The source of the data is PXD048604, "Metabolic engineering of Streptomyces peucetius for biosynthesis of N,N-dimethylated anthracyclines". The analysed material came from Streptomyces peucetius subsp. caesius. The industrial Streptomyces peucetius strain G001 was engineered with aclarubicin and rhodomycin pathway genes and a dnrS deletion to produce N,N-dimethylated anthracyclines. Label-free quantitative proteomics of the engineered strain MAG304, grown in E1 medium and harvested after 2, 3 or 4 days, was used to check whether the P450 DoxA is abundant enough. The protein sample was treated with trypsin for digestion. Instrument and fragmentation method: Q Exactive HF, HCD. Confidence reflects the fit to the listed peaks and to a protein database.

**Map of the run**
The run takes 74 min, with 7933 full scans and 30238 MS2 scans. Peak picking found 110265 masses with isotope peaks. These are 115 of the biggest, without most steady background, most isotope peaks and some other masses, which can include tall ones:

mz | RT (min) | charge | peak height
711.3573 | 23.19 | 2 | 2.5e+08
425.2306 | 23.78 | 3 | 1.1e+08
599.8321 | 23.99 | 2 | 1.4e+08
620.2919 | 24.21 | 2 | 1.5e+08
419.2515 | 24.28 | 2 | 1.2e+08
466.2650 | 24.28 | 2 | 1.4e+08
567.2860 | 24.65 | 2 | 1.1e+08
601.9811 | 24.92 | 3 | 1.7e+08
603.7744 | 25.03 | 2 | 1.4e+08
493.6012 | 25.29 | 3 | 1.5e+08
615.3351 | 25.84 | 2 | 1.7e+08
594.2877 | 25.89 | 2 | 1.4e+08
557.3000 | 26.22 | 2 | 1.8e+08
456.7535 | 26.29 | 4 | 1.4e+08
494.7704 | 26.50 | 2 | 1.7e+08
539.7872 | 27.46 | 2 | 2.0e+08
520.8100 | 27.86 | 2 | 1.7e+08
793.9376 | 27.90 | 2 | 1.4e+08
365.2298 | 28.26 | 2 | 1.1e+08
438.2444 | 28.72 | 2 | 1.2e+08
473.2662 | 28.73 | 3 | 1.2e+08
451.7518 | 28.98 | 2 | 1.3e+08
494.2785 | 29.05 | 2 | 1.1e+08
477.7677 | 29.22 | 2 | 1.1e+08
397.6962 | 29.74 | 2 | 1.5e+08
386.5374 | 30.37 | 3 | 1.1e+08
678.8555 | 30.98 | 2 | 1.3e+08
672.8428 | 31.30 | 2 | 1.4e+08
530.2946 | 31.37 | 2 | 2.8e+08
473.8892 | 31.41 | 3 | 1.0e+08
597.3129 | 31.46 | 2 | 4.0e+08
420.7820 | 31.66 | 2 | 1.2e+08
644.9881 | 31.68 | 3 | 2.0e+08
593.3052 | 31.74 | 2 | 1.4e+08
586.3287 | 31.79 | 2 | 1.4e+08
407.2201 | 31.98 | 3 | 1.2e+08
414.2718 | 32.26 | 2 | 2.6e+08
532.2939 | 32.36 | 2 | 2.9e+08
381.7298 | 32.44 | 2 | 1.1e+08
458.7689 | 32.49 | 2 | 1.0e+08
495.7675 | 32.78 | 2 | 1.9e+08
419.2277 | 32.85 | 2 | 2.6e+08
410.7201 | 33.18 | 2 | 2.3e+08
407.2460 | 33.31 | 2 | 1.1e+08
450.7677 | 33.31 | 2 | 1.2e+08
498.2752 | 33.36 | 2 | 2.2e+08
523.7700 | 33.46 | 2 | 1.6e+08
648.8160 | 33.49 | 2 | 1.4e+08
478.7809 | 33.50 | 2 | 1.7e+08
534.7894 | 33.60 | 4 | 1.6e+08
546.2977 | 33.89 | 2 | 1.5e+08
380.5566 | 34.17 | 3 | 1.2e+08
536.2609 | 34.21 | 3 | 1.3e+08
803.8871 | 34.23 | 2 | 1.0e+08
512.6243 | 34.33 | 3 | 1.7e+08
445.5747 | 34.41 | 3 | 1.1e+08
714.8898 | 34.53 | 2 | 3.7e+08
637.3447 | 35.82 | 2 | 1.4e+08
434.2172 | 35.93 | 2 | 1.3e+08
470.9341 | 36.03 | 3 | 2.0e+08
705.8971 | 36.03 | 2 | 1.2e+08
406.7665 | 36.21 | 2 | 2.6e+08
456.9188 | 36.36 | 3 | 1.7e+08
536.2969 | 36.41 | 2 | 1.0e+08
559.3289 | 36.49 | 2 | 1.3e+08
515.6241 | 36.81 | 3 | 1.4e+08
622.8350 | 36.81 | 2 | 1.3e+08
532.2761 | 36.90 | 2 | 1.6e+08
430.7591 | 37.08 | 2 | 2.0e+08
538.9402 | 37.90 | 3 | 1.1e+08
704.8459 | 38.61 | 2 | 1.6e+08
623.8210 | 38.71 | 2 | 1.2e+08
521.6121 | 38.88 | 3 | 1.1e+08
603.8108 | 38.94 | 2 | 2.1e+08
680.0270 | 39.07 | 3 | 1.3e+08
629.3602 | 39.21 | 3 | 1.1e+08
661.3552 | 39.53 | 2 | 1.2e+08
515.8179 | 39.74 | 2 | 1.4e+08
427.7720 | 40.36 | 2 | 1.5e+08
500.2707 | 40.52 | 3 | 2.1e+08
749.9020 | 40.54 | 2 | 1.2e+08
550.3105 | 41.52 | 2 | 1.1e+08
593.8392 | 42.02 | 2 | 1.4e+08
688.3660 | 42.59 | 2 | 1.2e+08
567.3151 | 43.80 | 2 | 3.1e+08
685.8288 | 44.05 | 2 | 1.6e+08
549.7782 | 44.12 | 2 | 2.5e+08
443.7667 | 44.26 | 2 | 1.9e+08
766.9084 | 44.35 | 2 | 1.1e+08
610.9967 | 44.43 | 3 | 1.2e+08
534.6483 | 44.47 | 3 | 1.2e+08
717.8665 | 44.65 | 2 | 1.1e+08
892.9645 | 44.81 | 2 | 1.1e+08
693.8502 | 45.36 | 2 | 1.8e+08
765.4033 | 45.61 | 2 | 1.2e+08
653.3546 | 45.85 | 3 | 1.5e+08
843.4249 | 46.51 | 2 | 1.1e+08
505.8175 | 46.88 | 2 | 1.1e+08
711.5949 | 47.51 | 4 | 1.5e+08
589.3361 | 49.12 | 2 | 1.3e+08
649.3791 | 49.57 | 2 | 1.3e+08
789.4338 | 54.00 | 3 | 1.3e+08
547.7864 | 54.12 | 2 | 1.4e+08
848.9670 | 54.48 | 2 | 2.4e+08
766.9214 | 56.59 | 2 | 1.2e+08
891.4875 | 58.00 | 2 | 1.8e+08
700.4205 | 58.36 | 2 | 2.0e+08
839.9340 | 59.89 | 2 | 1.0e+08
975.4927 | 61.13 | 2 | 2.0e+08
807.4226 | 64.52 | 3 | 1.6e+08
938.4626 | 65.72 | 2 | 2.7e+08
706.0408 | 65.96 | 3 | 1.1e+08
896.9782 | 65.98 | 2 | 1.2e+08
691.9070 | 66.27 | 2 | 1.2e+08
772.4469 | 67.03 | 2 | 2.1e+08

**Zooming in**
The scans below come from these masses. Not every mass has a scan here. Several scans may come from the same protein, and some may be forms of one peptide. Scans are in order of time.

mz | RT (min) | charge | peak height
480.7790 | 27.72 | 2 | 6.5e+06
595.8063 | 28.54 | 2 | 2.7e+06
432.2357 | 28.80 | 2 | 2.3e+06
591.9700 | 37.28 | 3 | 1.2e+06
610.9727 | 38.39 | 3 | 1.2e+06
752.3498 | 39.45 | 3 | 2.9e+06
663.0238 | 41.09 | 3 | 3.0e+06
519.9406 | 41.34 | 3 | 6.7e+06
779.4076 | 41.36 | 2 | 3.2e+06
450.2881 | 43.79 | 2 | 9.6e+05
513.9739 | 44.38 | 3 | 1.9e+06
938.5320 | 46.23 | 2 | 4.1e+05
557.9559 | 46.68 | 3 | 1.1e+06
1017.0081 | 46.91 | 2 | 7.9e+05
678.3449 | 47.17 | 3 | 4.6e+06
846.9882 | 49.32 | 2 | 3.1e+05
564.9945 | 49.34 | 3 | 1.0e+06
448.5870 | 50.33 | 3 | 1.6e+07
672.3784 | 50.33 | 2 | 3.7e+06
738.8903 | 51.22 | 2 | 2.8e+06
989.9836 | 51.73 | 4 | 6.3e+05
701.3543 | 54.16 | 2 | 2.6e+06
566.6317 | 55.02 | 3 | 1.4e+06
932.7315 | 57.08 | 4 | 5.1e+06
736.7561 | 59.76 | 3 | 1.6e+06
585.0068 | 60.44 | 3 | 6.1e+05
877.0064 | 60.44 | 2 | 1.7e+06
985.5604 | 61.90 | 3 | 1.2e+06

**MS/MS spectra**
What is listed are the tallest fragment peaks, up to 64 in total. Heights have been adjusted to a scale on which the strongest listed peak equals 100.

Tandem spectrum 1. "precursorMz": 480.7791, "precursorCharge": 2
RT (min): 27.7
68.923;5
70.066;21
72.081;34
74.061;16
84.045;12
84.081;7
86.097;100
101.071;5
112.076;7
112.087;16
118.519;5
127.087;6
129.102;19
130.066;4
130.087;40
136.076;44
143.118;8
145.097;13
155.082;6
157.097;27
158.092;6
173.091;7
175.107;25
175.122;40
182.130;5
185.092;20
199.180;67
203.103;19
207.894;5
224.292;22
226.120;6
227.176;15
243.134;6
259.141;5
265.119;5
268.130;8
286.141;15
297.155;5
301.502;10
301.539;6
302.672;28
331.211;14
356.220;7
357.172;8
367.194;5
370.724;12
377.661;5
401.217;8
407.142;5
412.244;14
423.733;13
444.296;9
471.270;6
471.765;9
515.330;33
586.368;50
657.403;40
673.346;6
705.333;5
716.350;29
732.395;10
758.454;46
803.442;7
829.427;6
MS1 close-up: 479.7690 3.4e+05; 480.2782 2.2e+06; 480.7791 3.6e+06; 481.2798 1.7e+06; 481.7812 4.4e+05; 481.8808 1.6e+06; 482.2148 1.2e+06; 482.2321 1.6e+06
Shortlist:
1. TTTAAALGVR, almost certain
Protein: ArsA family ATPase (OGH68_20020, A0ABY6IC39)
Labelled peaks:
* 72.08 = V immonium
* 74.06 = a1
* 86.10 = L/I immonium
* 112.09 = R-NH3 immonium
* 129.10 = GV-CO internal
* 145.10 = TA-CO internal
* 155.08 = TA-H2O internal
* 157.10 = GV internal
* 158.09 = y1-NH3
* 173.09 = TA internal
* 175.11 = a2
* 175.12 = y1
* 185.09 = b2-H2O
* 203.10 = b2
* 286.14 = b3-H2O
* 331.21 = y3
* 357.17 = b4-H2O
* 370.72 = y8-H2O^2
* 444.30 = y4
* 471.77 = p-H2O^2
* 515.33 = y5
* 586.37 = y6
* 657.40 = y7
* 758.45 = y8

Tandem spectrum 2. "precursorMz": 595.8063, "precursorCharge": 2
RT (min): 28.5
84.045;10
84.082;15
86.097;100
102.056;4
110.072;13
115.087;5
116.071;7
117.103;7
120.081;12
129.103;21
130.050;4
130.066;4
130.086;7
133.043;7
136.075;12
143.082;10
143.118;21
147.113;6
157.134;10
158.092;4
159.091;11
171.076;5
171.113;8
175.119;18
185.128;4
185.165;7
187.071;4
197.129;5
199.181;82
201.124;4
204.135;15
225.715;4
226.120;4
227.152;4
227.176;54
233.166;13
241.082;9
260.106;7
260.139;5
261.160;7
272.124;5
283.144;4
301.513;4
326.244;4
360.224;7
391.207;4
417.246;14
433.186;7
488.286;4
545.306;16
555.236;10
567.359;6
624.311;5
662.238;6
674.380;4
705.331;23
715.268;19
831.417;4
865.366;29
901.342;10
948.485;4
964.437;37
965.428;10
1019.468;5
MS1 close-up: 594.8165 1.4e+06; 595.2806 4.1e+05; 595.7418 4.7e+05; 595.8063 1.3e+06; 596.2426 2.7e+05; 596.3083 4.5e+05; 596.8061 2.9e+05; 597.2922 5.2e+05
Shortlist:
1. IIVC(cam)C(cam)GAGGVGK, almost certain
Protein: ArsA family ATPase (OGH68_20020, A0ABY6IC39)
Labelled peaks:
* 84.08 = K-NH3 immonium
* 86.10 = L/I immonium
* 129.10 = y1-H2O
* 130.09 = y1-NH3
* 133.04 = C(cam) immonium
* 147.11 = y1
* 199.18 = a2
* 204.14 = y2
* 227.18 = b2
* 260.11 = VC(cam) internal
* 326.24 = b3
* 360.22 = y4
* 417.25 = y5
* 433.19 = y9^2
* 488.29 = y6
* 545.31 = y7
* 705.33 = y8
* 865.37 = y9
* 964.44 = y10

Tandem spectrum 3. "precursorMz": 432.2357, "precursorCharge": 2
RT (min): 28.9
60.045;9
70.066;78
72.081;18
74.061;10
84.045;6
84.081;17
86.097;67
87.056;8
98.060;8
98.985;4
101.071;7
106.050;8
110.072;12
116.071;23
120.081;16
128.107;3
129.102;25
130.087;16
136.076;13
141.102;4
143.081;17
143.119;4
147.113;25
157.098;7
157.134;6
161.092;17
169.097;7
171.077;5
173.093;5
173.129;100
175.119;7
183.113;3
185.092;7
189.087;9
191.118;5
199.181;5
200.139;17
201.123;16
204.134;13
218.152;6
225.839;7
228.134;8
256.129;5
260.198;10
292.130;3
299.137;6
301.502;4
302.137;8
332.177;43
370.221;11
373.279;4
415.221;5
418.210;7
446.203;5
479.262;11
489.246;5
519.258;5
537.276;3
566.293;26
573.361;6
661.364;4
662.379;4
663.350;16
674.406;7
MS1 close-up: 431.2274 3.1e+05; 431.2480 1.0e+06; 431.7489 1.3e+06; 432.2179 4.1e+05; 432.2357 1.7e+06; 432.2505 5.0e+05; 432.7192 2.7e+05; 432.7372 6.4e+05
Shortlist:
1. SLPSGGFAK, almost certain
Protein: NAD-dependent epimerase/dehydratase family protein (OGH68_20755, A0ABY6ICS0)
Labelled peaks:
* 60.05 = a1
* 70.07 = P immonium
* 84.08 = K-NH3 immonium
* 86.10 = L/I immonium
* 120.08 = F immonium
* 129.10 = y1-H2O
* 130.09 = y1-NH3
* 147.11 = y1
* 157.10 = PS-CO internal
* 173.13 = a2
* 183.11 = b2-H2O
* 185.09 = PS internal
* 200.14 = y2-H2O
* 201.12 = b2
* 218.15 = y2
* 299.14 = PSGG internal
* 332.18 = y7^2
* 446.20 = PSGGF internal
* 479.26 = y5
* 566.29 = y6
* 663.35 = y7

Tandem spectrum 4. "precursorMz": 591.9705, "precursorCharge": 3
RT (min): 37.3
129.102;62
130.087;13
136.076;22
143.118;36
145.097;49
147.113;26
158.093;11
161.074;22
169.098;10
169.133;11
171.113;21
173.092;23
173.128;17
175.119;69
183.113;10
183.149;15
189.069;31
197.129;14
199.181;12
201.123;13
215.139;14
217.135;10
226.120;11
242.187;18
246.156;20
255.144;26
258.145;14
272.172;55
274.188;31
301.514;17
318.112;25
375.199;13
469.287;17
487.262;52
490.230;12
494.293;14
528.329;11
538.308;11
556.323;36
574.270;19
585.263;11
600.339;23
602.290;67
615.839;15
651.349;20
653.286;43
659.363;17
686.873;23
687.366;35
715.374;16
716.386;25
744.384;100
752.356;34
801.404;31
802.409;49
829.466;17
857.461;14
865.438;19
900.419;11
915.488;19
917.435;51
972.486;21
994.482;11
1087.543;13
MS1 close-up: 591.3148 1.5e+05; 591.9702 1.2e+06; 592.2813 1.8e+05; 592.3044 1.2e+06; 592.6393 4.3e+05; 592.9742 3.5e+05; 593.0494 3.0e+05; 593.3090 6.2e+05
Shortlist:
1. RLAQSMGIDSLDNTPR, almost certain
Protein: ArsA family ATPase (OGH68_20020, A0ABY6IC39)
Labelled peaks:
* 143.12 = GI-CO internal
* 158.09 = y1-NH3
* 161.07 = MG-CO internal
* 171.11 = GI internal
* 173.13 = SL-CO internal
* 175.12 = y1
* 183.11 = SL-H2O internal
* 189.07 = MG internal
* 201.12 = SL internal
* 255.14 = y2-NH3
* 272.17 = y2
* 469.29 = b4
* 487.26 = y4
* 528.33 = a5
* 538.31 = b5-H2O
* 556.32 = b5
* 585.26 = y5-NH3
* 602.29 = y5
* 659.36 = a6
* 687.37 = b6
* 715.37 = y6
* 716.39 = a7
* 744.38 = b7
* 802.41 = y7
* 857.46 = b8
* 900.42 = y8-NH3
* 917.44 = y8
* 972.49 = b9
* 1087.54 = y10

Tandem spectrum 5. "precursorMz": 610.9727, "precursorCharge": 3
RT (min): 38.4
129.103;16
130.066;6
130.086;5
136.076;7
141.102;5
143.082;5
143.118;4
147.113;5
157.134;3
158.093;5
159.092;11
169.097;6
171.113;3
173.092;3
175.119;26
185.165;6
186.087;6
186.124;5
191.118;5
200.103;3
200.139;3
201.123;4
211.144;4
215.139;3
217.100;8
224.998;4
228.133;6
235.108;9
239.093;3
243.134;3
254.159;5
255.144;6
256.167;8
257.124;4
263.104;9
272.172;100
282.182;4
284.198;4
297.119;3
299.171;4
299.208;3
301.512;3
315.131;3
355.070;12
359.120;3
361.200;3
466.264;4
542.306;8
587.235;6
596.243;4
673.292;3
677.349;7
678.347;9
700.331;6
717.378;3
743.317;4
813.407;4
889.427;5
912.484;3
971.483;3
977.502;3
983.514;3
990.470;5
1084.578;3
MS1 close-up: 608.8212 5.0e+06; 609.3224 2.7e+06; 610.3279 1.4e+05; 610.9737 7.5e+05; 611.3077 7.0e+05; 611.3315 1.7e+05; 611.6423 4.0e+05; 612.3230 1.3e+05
Shortlist:
1. FDENAAVILK(cam)NDGDPR, less likely
Protein: Large ribosomal subunit protein uL14 (rplN, A0ABY6IA51), if the peptide is right
Labelled peaks:
* 158.09 = y1-NH3
* 175.12 = y1
* 235.11 = a2
* 255.14 = y2-NH3
* 257.12 = NAA internal
* 263.10 = b2
* 272.17 = y2
* 284.20 = AVI internal
* 297.12 = ENA-H2O internal
* 315.13 = ENA internal
* 359.12 = DEN internal
* 673.29 = y6
* 1084.58 = y9

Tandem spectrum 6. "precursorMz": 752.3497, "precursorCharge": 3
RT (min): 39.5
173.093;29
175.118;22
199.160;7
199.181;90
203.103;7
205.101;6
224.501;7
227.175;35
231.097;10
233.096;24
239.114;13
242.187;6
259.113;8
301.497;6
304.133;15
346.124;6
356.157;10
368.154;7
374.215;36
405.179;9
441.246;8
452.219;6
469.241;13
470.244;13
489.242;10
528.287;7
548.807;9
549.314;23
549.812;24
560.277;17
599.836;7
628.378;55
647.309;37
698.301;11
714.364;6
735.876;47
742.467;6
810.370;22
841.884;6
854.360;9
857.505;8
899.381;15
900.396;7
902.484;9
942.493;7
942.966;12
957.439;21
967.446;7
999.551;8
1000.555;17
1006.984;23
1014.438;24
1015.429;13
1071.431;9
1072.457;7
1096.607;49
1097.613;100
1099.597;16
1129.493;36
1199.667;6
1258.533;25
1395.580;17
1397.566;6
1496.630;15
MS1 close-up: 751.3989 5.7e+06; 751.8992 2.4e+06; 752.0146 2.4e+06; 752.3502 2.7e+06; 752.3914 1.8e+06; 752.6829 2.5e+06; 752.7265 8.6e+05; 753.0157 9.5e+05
Shortlist:
1. LLTEDSVTHEGDFYSADQAR picked at isotope +1, almost certain
Labelled peaks:
* 175.12 = y1
* 199.18 = a2
* 227.18 = b2
* 346.12 = TED internal
* 368.15 = THE internal
* 374.22 = y3
* 489.24 = y4
* 560.28 = y5
* 647.31 = y6
* 698.30 = y12^2
* 810.37 = y7
* 841.88 = y15^2
* 899.38 = y16^2
* 957.44 = y8
* 1014.44 = y18^2
* 1072.46 = y9
* 1129.49 = y10
* 1258.53 = y11
* 1395.58 = y12
* 1496.63 = y13

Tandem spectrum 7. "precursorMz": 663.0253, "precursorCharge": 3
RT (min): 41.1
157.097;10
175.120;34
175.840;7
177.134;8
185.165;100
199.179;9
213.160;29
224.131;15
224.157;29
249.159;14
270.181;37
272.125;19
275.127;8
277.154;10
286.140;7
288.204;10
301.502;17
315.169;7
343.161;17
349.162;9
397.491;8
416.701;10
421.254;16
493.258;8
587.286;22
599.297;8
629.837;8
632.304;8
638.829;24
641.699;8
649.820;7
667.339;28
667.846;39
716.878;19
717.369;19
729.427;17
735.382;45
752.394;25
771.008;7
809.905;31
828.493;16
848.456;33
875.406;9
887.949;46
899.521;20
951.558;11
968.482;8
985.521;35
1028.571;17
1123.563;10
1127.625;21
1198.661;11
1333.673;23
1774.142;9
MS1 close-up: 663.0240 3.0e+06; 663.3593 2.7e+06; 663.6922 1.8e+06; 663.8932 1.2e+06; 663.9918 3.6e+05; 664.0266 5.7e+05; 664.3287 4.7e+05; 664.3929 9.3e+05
Shortlist:
1. VIGVDAVGPGHHLGGAEFVR, almost certain
Protein: NAD-dependent epimerase/dehydratase family protein (OGH68_20755, A0ABY6ICS0)
Labelled peaks:
* 157.10 = GV internal
* 175.12 = y1
* 185.17 = a2
* 213.16 = b2
* 270.18 = b3
* 272.13 = GVD internal
* 286.14 = VDA internal
* 343.16 = GVDA internal
* 349.16 = GPGH internal
* 421.25 = y3
* 493.26 = y9^2
* 638.83 = y12^2
* 667.34 = y13^2
* 667.85 = y13^2 M+1
* 716.88 = y14^2
* 717.37 = y7-H2O
* 735.38 = y7
* 752.39 = y15^2
* 809.91 = y16^2
* 848.46 = y8
* 887.95 = y18^2
* 968.48 = y9-NH3
* 985.52 = y9
* 1333.67 = y13

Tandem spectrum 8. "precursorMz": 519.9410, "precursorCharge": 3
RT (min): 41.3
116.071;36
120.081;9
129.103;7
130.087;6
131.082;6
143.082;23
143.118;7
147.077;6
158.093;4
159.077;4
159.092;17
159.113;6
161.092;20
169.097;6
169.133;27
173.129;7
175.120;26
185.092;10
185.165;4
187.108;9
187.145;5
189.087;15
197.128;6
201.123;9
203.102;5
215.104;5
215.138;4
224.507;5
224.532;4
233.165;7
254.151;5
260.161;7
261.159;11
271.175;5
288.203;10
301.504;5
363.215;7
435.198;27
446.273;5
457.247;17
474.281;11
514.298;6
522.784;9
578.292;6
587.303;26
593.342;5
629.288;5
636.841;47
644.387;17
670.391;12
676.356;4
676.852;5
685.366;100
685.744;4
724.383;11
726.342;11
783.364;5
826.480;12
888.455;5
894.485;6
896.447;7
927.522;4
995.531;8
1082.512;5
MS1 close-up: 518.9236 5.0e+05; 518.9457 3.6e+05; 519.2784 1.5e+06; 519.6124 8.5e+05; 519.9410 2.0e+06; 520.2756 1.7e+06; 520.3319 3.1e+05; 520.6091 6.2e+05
Shortlist:
1. STPVEREDGLWLR, almost certain
Labelled peaks:
* 158.09 = y1-NH3
* 159.09 = W immonium
* 161.09 = a2
* 169.13 = PV-CO internal
* 175.12 = y1
* 189.09 = b2
* 197.13 = PV internal
* 271.18 = y2-NH3
* 288.20 = y2
* 457.25 = y11^3
* 474.28 = y3
* 522.78 = y8^2
* 578.29 = y9-H2O^2
* 587.30 = y9^2
* 636.84 = y10^2
* 644.39 = y5
* 676.36 = y11-H2O^2
* 676.85 = y11-NH3^2
* 685.37 = y11^2
* 726.34 = PVERED internal
* 888.46 = y7

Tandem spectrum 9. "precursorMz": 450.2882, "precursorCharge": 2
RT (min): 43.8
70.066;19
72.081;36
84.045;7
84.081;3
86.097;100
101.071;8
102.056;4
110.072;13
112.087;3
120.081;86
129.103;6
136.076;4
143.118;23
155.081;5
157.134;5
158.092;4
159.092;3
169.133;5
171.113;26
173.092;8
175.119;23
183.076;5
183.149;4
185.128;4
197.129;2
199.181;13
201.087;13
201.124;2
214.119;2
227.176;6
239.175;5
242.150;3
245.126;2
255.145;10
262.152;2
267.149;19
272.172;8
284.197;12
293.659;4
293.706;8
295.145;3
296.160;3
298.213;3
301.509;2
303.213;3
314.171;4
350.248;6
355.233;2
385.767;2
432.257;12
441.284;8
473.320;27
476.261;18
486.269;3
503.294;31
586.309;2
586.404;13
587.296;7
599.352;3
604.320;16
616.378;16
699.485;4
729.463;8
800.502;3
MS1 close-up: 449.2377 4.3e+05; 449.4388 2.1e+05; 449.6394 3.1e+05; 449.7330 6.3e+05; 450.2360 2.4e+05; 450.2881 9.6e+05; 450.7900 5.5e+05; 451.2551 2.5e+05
Shortlist:
1. VALLAGISR, almost certain
Protein: Uncharacterized protein (OGH68_24900, A0ABY6IBX6)
Labelled peaks:
* 72.08 = V immonium
* 86.10 = L/I immonium
* 112.09 = R-NH3 immonium
* 143.12 = a2
* 157.13 = AL-CO internal
* 158.09 = y1-NH3
* 171.11 = b2
* 175.12 = y1
* 185.13 = AL internal
* 199.18 = LL-CO internal
* 201.12 = IS internal
* 227.18 = LL internal
* 242.15 = LAG internal
* 245.13 = y2-NH3
* 262.15 = y2
* 284.20 = b3
* 298.21 = ALL internal
* 355.23 = LLAG internal
* 432.26 = y4
* 441.28 = p-H2O^2
* 486.27 = y5-NH3
* 503.29 = y5
* 599.35 = y6-NH3
* 616.38 = y6
* 729.46 = y7
* 800.50 = y8

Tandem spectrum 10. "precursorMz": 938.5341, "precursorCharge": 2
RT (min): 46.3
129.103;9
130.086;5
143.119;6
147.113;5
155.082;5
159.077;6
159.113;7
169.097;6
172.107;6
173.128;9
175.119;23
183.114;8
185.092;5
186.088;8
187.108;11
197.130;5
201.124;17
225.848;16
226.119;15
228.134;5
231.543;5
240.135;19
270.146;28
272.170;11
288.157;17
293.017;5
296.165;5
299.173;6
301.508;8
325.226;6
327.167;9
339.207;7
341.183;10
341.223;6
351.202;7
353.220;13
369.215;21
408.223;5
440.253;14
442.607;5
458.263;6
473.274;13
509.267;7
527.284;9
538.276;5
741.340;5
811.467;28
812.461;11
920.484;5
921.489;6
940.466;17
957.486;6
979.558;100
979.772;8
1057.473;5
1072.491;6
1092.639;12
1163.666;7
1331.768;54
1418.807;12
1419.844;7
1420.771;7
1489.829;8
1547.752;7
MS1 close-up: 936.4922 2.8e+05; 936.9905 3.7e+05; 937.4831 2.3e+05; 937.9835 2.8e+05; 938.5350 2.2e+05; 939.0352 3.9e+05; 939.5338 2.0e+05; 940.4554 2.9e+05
Shortlist:
1. SVTVASPAALPAPQITGPAK, almost certain
Labelled peaks:
* 129.10 = y1-H2O
* 130.09 = y1-NH3
* 147.11 = y1
* 155.08 = GP internal
* 159.08 = AS internal
* 159.11 = a2
* 169.10 = b2-H2O
* 185.09 = SP internal
* 187.11 = b2
* 201.12 = y2-NH3
* 226.12 = PQ internal
* 240.14 = PAA internal
* 270.15 = b3-H2O
* 288.16 = b3
* 327.17 = ASPA internal
* 353.22 = PAAL internal
* 369.22 = b4-H2O
* 440.25 = b5-H2O
* 458.26 = b5
* 473.27 = y5
* 527.28 = b6-H2O
* 811.47 = y8
* 979.56 = y10
* 1092.64 = y11
* 1163.67 = y12
* 1331.77 = y14
* 1418.81 = y15
* 1489.83 = y16

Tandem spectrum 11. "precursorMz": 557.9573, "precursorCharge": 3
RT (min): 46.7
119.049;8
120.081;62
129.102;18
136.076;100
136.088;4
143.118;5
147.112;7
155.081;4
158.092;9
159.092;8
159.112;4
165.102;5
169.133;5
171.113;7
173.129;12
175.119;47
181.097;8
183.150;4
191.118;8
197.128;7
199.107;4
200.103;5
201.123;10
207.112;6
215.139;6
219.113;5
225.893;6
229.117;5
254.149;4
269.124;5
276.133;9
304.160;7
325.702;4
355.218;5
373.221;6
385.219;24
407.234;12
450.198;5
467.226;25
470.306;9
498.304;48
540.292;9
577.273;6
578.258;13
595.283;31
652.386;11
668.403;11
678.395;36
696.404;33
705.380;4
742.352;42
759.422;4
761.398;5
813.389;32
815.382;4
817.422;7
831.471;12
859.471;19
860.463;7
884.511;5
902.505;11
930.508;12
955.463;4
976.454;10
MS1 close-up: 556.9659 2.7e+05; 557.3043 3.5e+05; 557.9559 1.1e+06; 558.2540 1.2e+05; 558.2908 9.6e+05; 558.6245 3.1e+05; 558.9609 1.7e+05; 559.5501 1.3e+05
Shortlist: no reliable match

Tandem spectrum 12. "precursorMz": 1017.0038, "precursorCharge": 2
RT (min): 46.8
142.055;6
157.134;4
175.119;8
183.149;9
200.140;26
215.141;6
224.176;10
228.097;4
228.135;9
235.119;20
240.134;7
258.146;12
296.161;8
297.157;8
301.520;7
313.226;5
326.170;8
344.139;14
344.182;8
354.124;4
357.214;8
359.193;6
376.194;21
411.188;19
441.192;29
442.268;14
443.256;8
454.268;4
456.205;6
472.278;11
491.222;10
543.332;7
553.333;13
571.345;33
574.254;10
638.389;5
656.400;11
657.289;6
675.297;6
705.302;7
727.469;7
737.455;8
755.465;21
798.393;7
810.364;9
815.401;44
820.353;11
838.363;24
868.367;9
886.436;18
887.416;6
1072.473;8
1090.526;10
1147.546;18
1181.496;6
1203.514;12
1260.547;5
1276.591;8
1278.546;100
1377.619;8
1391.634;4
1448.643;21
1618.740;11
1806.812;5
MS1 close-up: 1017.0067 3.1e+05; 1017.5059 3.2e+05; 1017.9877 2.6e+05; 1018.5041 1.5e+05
Shortlist:
1. AIKETLVPPTDYTYPHMG, almost certain
Labelled peaks:
* 157.13 = a2
* 296.16 = PPT internal
* 313.23 = b3
* 326.17 = ETL-H2O internal
* 344.14 = y3
* 344.18 = ETL internal
* 359.19 = KET internal
* 411.19 = PPTD internal
* 441.19 = y4
* 442.27 = b4
* 472.28 = IKET internal
* 574.25 = PPTDY internal
* 638.39 = b6-H2O
* 656.40 = b6
* 675.30 = PPTDYT internal
* 705.30 = y6
* 727.47 = a7
* 737.46 = b7-H2O
* 755.47 = b7
* 868.37 = y7
* 1181.50 = y10
* 1260.55 = y11-H2O
* 1278.55 = y11
* 1377.62 = y12

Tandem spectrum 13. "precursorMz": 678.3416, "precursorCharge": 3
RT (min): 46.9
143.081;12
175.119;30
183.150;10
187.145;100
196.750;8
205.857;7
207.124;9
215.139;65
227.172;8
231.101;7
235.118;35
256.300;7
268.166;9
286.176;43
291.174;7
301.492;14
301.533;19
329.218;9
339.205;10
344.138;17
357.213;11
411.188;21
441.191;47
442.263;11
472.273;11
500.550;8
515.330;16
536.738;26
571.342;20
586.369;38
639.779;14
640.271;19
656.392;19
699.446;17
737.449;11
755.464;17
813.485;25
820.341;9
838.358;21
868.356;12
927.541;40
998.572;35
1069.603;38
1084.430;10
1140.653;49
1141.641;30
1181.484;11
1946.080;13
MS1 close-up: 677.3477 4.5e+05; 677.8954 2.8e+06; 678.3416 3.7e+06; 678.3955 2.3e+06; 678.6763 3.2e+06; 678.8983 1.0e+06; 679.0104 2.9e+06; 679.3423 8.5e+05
Same neutral mass as scan 12, in a different charge state and at about the same time. Recurring here: that scan's b4, b6, b7, y3, y4, y7 and y10.
Shortlist:
1. AIKETLVPPTDYTYPHMG, highly likely
Labelled peaks:
* 344.14 = y3
* 441.19 = y4
* 442.26 = b4
* 639.78 = y11^2
* 656.39 = b6
* 737.45 = b7-H2O
* 755.46 = b7
* 868.36 = y7
* 1084.43 = y9
* 1181.48 = y10
Probably mixed in: TLAAANNLALNLR [z=2] - y1 175.12, b2 215.14, b3 286.18, b4 357.21, y4 515.33, y6 699.45, y7 813.49, y9 998.57, y10 1069.60

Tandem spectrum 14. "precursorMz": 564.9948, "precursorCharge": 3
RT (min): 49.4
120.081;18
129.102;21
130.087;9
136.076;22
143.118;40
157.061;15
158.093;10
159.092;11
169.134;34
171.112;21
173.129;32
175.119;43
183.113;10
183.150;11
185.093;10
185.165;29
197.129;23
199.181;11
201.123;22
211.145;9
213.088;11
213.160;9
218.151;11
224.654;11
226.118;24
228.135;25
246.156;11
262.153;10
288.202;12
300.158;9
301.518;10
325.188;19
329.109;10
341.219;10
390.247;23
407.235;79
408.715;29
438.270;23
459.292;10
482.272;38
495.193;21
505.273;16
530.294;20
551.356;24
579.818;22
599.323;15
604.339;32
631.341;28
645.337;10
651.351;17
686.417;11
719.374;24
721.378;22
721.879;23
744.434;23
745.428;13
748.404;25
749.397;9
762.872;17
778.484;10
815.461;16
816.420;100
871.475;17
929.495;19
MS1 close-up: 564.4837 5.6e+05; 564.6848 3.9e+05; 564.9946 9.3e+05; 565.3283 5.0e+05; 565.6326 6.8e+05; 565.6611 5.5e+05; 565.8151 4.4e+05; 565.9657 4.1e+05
Shortlist:
1. LPQVLINVPDVDKSR, almost certain
Labelled peaks:
* 158.09 = y1-NH3
* 175.12 = y1
* 183.15 = a2
* 211.15 = b2
* 262.15 = y2
* 325.19 = PQV internal
* 341.22 = QVL internal
* 390.25 = y3
* 408.72 = y7^2
* 438.27 = b4
* 505.27 = y4
* 551.36 = b5
* 604.34 = y5
* 719.37 = y6
* 778.48 = b7
* 816.42 = y7

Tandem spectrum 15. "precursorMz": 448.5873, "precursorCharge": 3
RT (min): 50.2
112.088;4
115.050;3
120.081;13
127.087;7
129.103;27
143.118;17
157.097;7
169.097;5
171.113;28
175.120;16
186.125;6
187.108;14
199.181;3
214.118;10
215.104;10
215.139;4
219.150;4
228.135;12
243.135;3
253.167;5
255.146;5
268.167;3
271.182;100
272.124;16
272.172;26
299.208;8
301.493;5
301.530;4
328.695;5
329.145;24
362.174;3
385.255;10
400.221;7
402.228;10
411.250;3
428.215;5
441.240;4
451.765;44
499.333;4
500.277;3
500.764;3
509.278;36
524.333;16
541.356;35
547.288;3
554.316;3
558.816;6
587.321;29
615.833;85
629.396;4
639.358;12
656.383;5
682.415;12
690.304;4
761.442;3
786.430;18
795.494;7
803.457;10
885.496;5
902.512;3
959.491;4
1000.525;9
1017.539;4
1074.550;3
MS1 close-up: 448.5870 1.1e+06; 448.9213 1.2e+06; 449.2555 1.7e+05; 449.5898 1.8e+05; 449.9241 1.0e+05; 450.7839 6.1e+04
Shortlist:
1. LGGVDVFDLRPR, almost certain
Labelled peaks:
* 112.09 = R-NH3 immonium
* 115.05 = GG internal
* 120.08 = F immonium
* 129.10 = GV-CO internal
* 143.12 = a2
* 157.10 = GV internal
* 171.11 = b2
* 175.12 = y1
* 187.11 = VD-CO internal
* 214.12 = GGV internal
* 215.10 = VD internal
* 228.14 = b3
* 255.15 = y2-NH3
* 271.18 = y4^2
* 272.12 = GVD internal
* 272.17 = y2
* 328.70 = y5^2
* 329.15 = GGVD internal
* 362.17 = DVF internal
* 402.23 = y6^2
* 411.25 = y3-NH3
* 451.77 = y7^2
* 500.28 = y8-H2O^2
* 500.76 = y8-NH3^2
* 509.28 = y8^2
* 524.33 = y4-NH3
* 541.36 = y4
* 558.82 = y9^2
* 587.32 = y10^2
* 615.83 = y11^2
* 639.36 = y5-NH3
* 656.38 = y5
* 786.43 = y6-NH3
* 803.46 = y6
* 885.50 = y7-NH3
* 1000.53 = y8-NH3
* 1017.54 = y8

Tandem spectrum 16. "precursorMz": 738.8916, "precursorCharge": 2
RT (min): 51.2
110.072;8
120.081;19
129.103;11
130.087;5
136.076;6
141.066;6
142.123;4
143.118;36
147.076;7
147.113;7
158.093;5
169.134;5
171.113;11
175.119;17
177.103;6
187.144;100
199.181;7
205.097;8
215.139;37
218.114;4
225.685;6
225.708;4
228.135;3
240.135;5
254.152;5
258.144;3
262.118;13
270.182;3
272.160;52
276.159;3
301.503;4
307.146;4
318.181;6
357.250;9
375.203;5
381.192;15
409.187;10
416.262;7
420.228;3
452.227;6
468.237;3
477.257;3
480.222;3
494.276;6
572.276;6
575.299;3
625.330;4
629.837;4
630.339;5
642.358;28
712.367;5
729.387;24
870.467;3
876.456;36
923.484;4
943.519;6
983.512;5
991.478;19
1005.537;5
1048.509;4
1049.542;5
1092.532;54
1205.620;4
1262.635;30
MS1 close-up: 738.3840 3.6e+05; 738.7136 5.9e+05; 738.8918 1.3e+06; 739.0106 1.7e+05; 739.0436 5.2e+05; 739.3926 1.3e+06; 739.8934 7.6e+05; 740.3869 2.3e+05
Shortlist:
1. TIGITDFSPEQIR, almost certain
Protein: NAD-dependent epimerase/dehydratase family protein (OGH68_20755, A0ABY6ICS0)
Labelled peaks:
* 120.08 = F immonium
* 143.12 = IG-CO internal
* 158.09 = y1-NH3
* 171.11 = IG internal
* 175.12 = y1
* 187.14 = a2
* 215.14 = b2
* 254.15 = b3-H2O
* 272.16 = b3
* 416.26 = y3
* 625.33 = y5-NH3
* 642.36 = y5
* 712.37 = y6-NH3
* 729.39 = y6
* 876.46 = y7
* 991.48 = y8
* 1092.53 = y9
* 1205.62 = y10
* 1262.64 = y11

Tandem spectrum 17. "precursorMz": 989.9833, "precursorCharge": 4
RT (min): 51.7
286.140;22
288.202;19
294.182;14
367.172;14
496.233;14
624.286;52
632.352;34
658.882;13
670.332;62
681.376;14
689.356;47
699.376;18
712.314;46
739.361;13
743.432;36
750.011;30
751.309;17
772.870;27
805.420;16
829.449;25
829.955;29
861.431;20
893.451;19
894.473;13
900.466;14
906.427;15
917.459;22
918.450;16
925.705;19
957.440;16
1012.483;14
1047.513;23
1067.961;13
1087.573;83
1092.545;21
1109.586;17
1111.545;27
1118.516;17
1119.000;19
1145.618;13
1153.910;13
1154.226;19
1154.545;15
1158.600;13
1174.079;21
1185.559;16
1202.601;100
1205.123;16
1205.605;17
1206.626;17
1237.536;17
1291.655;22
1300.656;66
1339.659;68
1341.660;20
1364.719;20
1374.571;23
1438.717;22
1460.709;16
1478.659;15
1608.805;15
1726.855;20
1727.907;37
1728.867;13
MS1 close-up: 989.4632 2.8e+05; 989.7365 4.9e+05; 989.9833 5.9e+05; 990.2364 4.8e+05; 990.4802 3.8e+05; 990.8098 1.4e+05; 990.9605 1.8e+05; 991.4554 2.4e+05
Shortlist:
1. WATHGAPSDENAHPHLSPDNLVAVVHN(deam)GIIDNASELR picked at isotope +2, more likely than not
Labelled peaks:
* 286.14 = N(deam)GI internal
* 288.20 = y2
* 367.17 = ATHG internal
* 496.23 = b4
* 624.29 = b6
* 670.33 = y12^2
* 689.36 = y6
* 712.31 = b20^3
* 750.01 = b21^3
* 917.46 = y8
* 918.45 = b26^3
* 1067.96 = b20^2
* 1087.57 = y10
* 1153.91 = y33^3
* 1185.56 = y11-NH3
* 1202.60 = y11
* 1237.54 = b12
* 1339.66 = y12
* 1374.57 = b13
* 1438.72 = y13
* 1608.81 = y15

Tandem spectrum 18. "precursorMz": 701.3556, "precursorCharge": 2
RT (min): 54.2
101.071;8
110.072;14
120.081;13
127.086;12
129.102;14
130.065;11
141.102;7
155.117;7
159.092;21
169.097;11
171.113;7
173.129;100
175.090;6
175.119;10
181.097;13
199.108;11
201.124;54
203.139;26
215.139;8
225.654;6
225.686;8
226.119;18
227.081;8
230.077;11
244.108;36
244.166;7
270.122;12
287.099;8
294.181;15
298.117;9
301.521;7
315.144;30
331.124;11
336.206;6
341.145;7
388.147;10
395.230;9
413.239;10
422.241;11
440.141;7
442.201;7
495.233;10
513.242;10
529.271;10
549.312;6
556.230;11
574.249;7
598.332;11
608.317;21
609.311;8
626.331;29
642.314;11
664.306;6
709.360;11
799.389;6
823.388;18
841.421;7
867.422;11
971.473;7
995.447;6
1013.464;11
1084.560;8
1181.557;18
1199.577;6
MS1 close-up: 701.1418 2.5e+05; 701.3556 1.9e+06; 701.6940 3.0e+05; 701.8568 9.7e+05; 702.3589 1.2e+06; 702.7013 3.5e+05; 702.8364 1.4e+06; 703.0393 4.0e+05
Shortlist: unidentified

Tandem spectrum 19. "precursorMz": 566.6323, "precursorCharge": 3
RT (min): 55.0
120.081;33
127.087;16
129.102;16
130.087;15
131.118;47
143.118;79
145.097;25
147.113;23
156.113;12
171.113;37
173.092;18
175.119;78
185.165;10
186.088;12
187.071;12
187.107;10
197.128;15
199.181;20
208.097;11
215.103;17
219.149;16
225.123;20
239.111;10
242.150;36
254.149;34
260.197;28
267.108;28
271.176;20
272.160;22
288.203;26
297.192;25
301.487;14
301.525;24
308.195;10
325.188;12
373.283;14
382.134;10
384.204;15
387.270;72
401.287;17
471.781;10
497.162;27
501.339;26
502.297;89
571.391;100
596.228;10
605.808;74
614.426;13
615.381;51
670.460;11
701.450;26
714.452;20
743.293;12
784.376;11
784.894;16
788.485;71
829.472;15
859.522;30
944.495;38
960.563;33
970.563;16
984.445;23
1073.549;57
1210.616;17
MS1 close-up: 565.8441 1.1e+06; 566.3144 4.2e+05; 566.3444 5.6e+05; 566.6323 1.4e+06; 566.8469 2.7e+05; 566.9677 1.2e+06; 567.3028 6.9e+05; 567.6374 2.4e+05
Shortlist:
1. LQFVHEDDVIDVLR, almost certain
Protein: NAD-dependent epimerase/dehydratase family protein (OGH68_20755, A0ABY6ICS0)
Labelled peaks:
* 120.08 = F immonium
* 175.12 = y1
* 225.12 = b2-NH3
* 242.15 = b2
* 271.18 = y2-NH3
* 288.20 = y2
* 308.20 = y5^2
* 382.13 = HED internal
* 384.20 = FVH internal
* 387.27 = y3
* 497.16 = HEDD internal
* 502.30 = y4
* 605.81 = y10^2
* 615.38 = y5
* 714.45 = y6
* 829.47 = y7
* 944.50 = y8
* 984.45 = b8
* 1073.55 = y9
* 1210.62 = y10
Probably mixed in: GLTASSLGALLK [z=2] - y1 147.11, b2 171.11, y2 260.20, b3 272.16, y3 373.28, y5 501.34, y6 614.43, y8 788.49, y9 859.52

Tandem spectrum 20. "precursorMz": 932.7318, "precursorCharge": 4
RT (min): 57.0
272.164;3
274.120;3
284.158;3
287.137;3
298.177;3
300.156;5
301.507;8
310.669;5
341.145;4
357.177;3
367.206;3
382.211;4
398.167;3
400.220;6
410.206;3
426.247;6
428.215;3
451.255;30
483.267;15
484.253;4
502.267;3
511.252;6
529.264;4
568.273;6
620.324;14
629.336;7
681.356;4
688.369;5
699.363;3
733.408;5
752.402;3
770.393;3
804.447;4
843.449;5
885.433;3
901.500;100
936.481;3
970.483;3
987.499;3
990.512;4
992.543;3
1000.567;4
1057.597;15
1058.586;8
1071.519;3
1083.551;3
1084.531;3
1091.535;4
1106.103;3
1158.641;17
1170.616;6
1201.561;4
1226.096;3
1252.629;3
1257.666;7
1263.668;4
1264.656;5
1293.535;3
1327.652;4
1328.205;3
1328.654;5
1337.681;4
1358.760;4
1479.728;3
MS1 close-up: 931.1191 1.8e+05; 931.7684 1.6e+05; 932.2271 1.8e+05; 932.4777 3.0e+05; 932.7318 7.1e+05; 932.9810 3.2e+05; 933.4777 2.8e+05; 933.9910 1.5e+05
Shortlist:
1. LGEGATGLADWESVELDRPGGGTVTVTGVPAIHGPGPR picked at isotope +2, almost certain
Labelled peaks:
* 272.16 = a3
* 287.14 = GATG internal
* 300.16 = b3
* 310.67 = y6^2
* 357.18 = b4
* 367.21 = y7^2
* 400.22 = a5
* 410.21 = b5-H2O
* 426.25 = y4
* 428.22 = b5
* 451.26 = y9^2
* 483.27 = y5
* 511.25 = b6-H2O
* 529.26 = b6
* 568.27 = b7-H2O
* 620.32 = y6
* 681.36 = b8-H2O
* 699.36 = b8
* 733.41 = y7
* 752.40 = b9-H2O
* 770.39 = b9
* 804.45 = y8
* 885.43 = b10
* 901.50 = y9
* 1000.57 = y10
* 1057.60 = y11
* 1071.52 = b11
* 1084.53 = b22^2
* 1106.10 = y23^2
* 1158.64 = y12
* 1170.62 = y24^2
* 1226.10 = b25-H2O^2
* 1263.67 = y26^2
* 1328.21 = y27^2
* 1358.76 = y14

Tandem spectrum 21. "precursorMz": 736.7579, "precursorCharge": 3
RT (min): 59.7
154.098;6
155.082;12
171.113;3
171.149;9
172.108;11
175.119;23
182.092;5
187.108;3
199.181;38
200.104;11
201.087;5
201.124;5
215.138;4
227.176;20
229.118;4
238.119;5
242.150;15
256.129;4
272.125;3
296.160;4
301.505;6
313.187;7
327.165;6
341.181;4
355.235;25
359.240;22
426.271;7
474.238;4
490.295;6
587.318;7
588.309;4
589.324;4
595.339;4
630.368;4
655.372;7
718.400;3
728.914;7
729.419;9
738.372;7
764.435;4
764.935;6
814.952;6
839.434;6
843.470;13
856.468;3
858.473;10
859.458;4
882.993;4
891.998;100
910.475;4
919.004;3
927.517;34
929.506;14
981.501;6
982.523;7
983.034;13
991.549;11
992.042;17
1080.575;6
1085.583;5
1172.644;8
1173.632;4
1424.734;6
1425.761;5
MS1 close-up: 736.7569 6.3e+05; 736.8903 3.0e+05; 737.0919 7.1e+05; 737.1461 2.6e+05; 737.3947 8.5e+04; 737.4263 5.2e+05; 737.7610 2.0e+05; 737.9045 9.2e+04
Shortlist:
1. LLQAPGTAFLVVAAPERDALR, almost certain
Protein: ArsA family ATPase (OGH68_20020, A0ABY6IC39)
Labelled peaks:
* 155.08 = PG internal
* 171.11 = VA internal
* 172.11 = QA-CO internal
* 175.12 = y1
* 199.18 = a2
* 200.10 = QA internal
* 227.18 = b2
* 238.12 = PGT-H2O internal
* 242.15 = LQ internal
* 256.13 = PGT internal
* 313.19 = LQA internal
* 327.17 = APGT internal
* 355.24 = b3
* 359.24 = y3
* 426.27 = b4
* 474.24 = PGTAF internal
* 587.32 = PGTAFL internal
* 630.37 = y5
* 728.91 = y13^2
* 729.42 = y13^2 M+1
* 764.44 = y14^2
* 764.94 = y14^2 M+1
* 814.95 = y15^2
* 839.43 = y7-NH3
* 843.47 = y16^2
* 856.47 = y7
* 882.99 = y17-H2O^2
* 892.00 = y17^2
* 910.48 = y8-NH3
* 919.00 = y18-NH3^2
* 983.03 = y19-NH3^2
* 991.55 = y19^2
* 992.04 = y19^2 M+1
* 1080.58 = y10-NH3

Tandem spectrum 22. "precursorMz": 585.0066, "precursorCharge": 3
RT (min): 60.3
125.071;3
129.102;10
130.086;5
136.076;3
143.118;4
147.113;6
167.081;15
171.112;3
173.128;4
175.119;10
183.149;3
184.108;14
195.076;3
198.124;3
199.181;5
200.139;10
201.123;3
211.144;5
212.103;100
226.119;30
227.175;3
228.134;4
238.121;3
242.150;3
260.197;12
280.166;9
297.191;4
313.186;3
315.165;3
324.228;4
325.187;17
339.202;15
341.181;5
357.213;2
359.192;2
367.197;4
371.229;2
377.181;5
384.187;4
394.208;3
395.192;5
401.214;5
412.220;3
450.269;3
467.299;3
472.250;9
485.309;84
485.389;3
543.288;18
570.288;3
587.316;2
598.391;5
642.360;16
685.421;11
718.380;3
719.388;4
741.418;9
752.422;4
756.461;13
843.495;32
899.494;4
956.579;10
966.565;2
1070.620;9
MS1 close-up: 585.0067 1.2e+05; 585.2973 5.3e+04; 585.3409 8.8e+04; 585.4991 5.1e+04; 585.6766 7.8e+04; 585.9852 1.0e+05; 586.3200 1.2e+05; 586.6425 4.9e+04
Against scan 21, this peptide measures about 455.25 Da lighter. Shared peaks include that scan's b2 and y1. Moved by the same mass: that scan's y7 to 401.21 (y3 here).
Shortlist:
1. LLQAPGTAFLVVAAPER, highly likely
Protein: ArsA family ATPase (OGH68_20020, A0ABY6IC39)
Labelled peaks:
* 175.12 = y1
* 199.18 = a2
* 227.18 = b2
* 384.19 = y3-NH3
* 401.21 = y3
* 472.25 = y4
* 543.29 = y5
* 642.36 = y6
* 741.42 = y7
* 752.42 = b8
* 899.49 = b9

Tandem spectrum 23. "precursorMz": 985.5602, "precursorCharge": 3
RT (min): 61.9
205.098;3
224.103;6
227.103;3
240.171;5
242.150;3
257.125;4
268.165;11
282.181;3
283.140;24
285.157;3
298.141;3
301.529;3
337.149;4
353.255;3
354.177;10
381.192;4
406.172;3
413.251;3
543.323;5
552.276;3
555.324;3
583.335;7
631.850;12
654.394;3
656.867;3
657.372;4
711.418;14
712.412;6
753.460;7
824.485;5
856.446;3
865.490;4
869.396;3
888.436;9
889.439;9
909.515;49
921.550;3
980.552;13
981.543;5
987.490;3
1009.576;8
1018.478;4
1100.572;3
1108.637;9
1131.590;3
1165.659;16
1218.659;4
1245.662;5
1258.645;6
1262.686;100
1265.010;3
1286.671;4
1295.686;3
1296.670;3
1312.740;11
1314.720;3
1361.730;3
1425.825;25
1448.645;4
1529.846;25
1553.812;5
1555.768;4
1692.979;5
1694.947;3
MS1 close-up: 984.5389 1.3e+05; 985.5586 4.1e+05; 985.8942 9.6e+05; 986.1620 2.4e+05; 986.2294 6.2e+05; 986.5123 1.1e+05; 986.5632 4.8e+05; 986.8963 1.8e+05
Shortlist:
1. KGNILQVAGQVGFLPAVPGQAPTPAGPTLR, almost certain
Labelled peaks:
* 205.10 = GF internal
* 242.15 = LQ internal
* 257.13 = AGQ internal
* 268.17 = PAV internal
* 282.18 = LPA internal
* 283.14 = b3-NH3
* 285.16 = GNI internal
* 354.18 = PGQA internal
* 413.25 = b4
* 543.32 = y5
* 552.28 = PGQAPT internal
* 583.34 = b12^2
* 631.85 = y13^2
* 654.39 = b6
* 656.87 = b13^2
* 657.37 = b13^2 M+1
* 711.42 = y7
* 753.46 = b7
* 824.49 = b8
* 909.52 = y9
* 980.55 = y10
* 1009.58 = b10
* 1108.64 = b11
* 1165.66 = b12
* 1245.66 = y13-NH3
* 1262.69 = y13
* 1295.69 = b13-NH3
* 1312.74 = b13
* 1361.73 = y14
* 1425.83 = b14
* 1529.85 = y16
* 1692.98 = b17

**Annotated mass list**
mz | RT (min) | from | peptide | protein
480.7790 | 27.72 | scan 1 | TTTAAALGVR | ArsA family ATPase (A0ABY6IC39)
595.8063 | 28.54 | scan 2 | IIVC(cam)C(cam)GAGGVGK | ArsA family ATPase (A0ABY6IC39)
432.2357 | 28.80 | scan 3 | SLPSGGFAK | NAD-dependent epimerase/dehydratase family protein (A0ABY6ICS0)
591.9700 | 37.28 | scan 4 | RLAQSMGIDSLDNTPR | ArsA family ATPase (A0ABY6IC39)
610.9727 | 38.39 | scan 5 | FDENAAVILK(cam)NDGDPR (only a guess) | rplN, if the peptide is right
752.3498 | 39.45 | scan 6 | LLTEDSVTHEGDFYSADQAR picked at isotope +1 | -
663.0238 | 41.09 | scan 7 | VIGVDAVGPGHHLGGAEFVR | NAD-dependent epimerase/dehydratase family protein (A0ABY6ICS0)
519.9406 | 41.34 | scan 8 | STPVEREDGLWLR | -
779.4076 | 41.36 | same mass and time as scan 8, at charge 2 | STPVEREDGLWLR | -
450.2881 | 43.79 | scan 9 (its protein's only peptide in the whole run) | VALLAGISR | Uncharacterized protein (A0ABY6IBX6) (rests on one peptide)
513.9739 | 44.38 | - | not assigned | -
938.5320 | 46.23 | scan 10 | SVTVASPAALPAPQITGPAK | -
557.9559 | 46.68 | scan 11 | not assigned | -
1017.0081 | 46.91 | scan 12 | AIKETLVPPTDYTYPHMG | -
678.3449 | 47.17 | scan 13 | AIKETLVPPTDYTYPHMG | -
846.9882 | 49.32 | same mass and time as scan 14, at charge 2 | LPQVLINVPDVDKSR | -
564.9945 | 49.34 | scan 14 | LPQVLINVPDVDKSR | -
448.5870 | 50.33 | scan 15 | LGGVDVFDLRPR | -
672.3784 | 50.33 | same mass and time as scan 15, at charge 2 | LGGVDVFDLRPR | -
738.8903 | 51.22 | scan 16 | TIGITDFSPEQIR | NAD-dependent epimerase/dehydratase family protein (A0ABY6ICS0)
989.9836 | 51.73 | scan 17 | WATHGAPSDENAHPHLSPDNLVAVVHN(deam)GIIDNASELR picked at isotope +2 (uncertain) | -
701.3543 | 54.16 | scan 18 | not assigned | -
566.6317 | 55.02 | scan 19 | LQFVHEDDVIDVLR | NAD-dependent epimerase/dehydratase family protein (A0ABY6ICS0)
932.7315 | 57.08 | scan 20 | LGEGATGLADWESVELDRPGGGTVTVTGVPAIHGPGPR picked at isotope +2 | -
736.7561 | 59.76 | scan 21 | LLQAPGTAFLVVAAPERDALR | ArsA family ATPase (A0ABY6IC39)
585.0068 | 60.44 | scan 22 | LLQAPGTAFLVVAAPER | ArsA family ATPase (A0ABY6IC39)
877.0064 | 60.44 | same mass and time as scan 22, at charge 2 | LLQAPGTAFLVVAAPER | ArsA family ATPase (A0ABY6IC39)
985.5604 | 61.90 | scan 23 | KGNILQVAGQVGFLPAVPGQAPTPAGPTLR | -

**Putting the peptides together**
- Scans 1, 2, 4, 21 and 22: 5 peptides of ArsA family ATPase (OGH68_20020, A0ABY6IC39). These scans cover residues 22-43, 61-76 and 262-282 of its 472 residues.
- Scans 3, 7, 16 and 19: 4 peptides of NAD-dependent epimerase/dehydratase family protein (OGH68_20755, A0ABY6ICS0). These scans cover residues 31-50, 139-147, 204-217 and 271-283 of its 370 residues.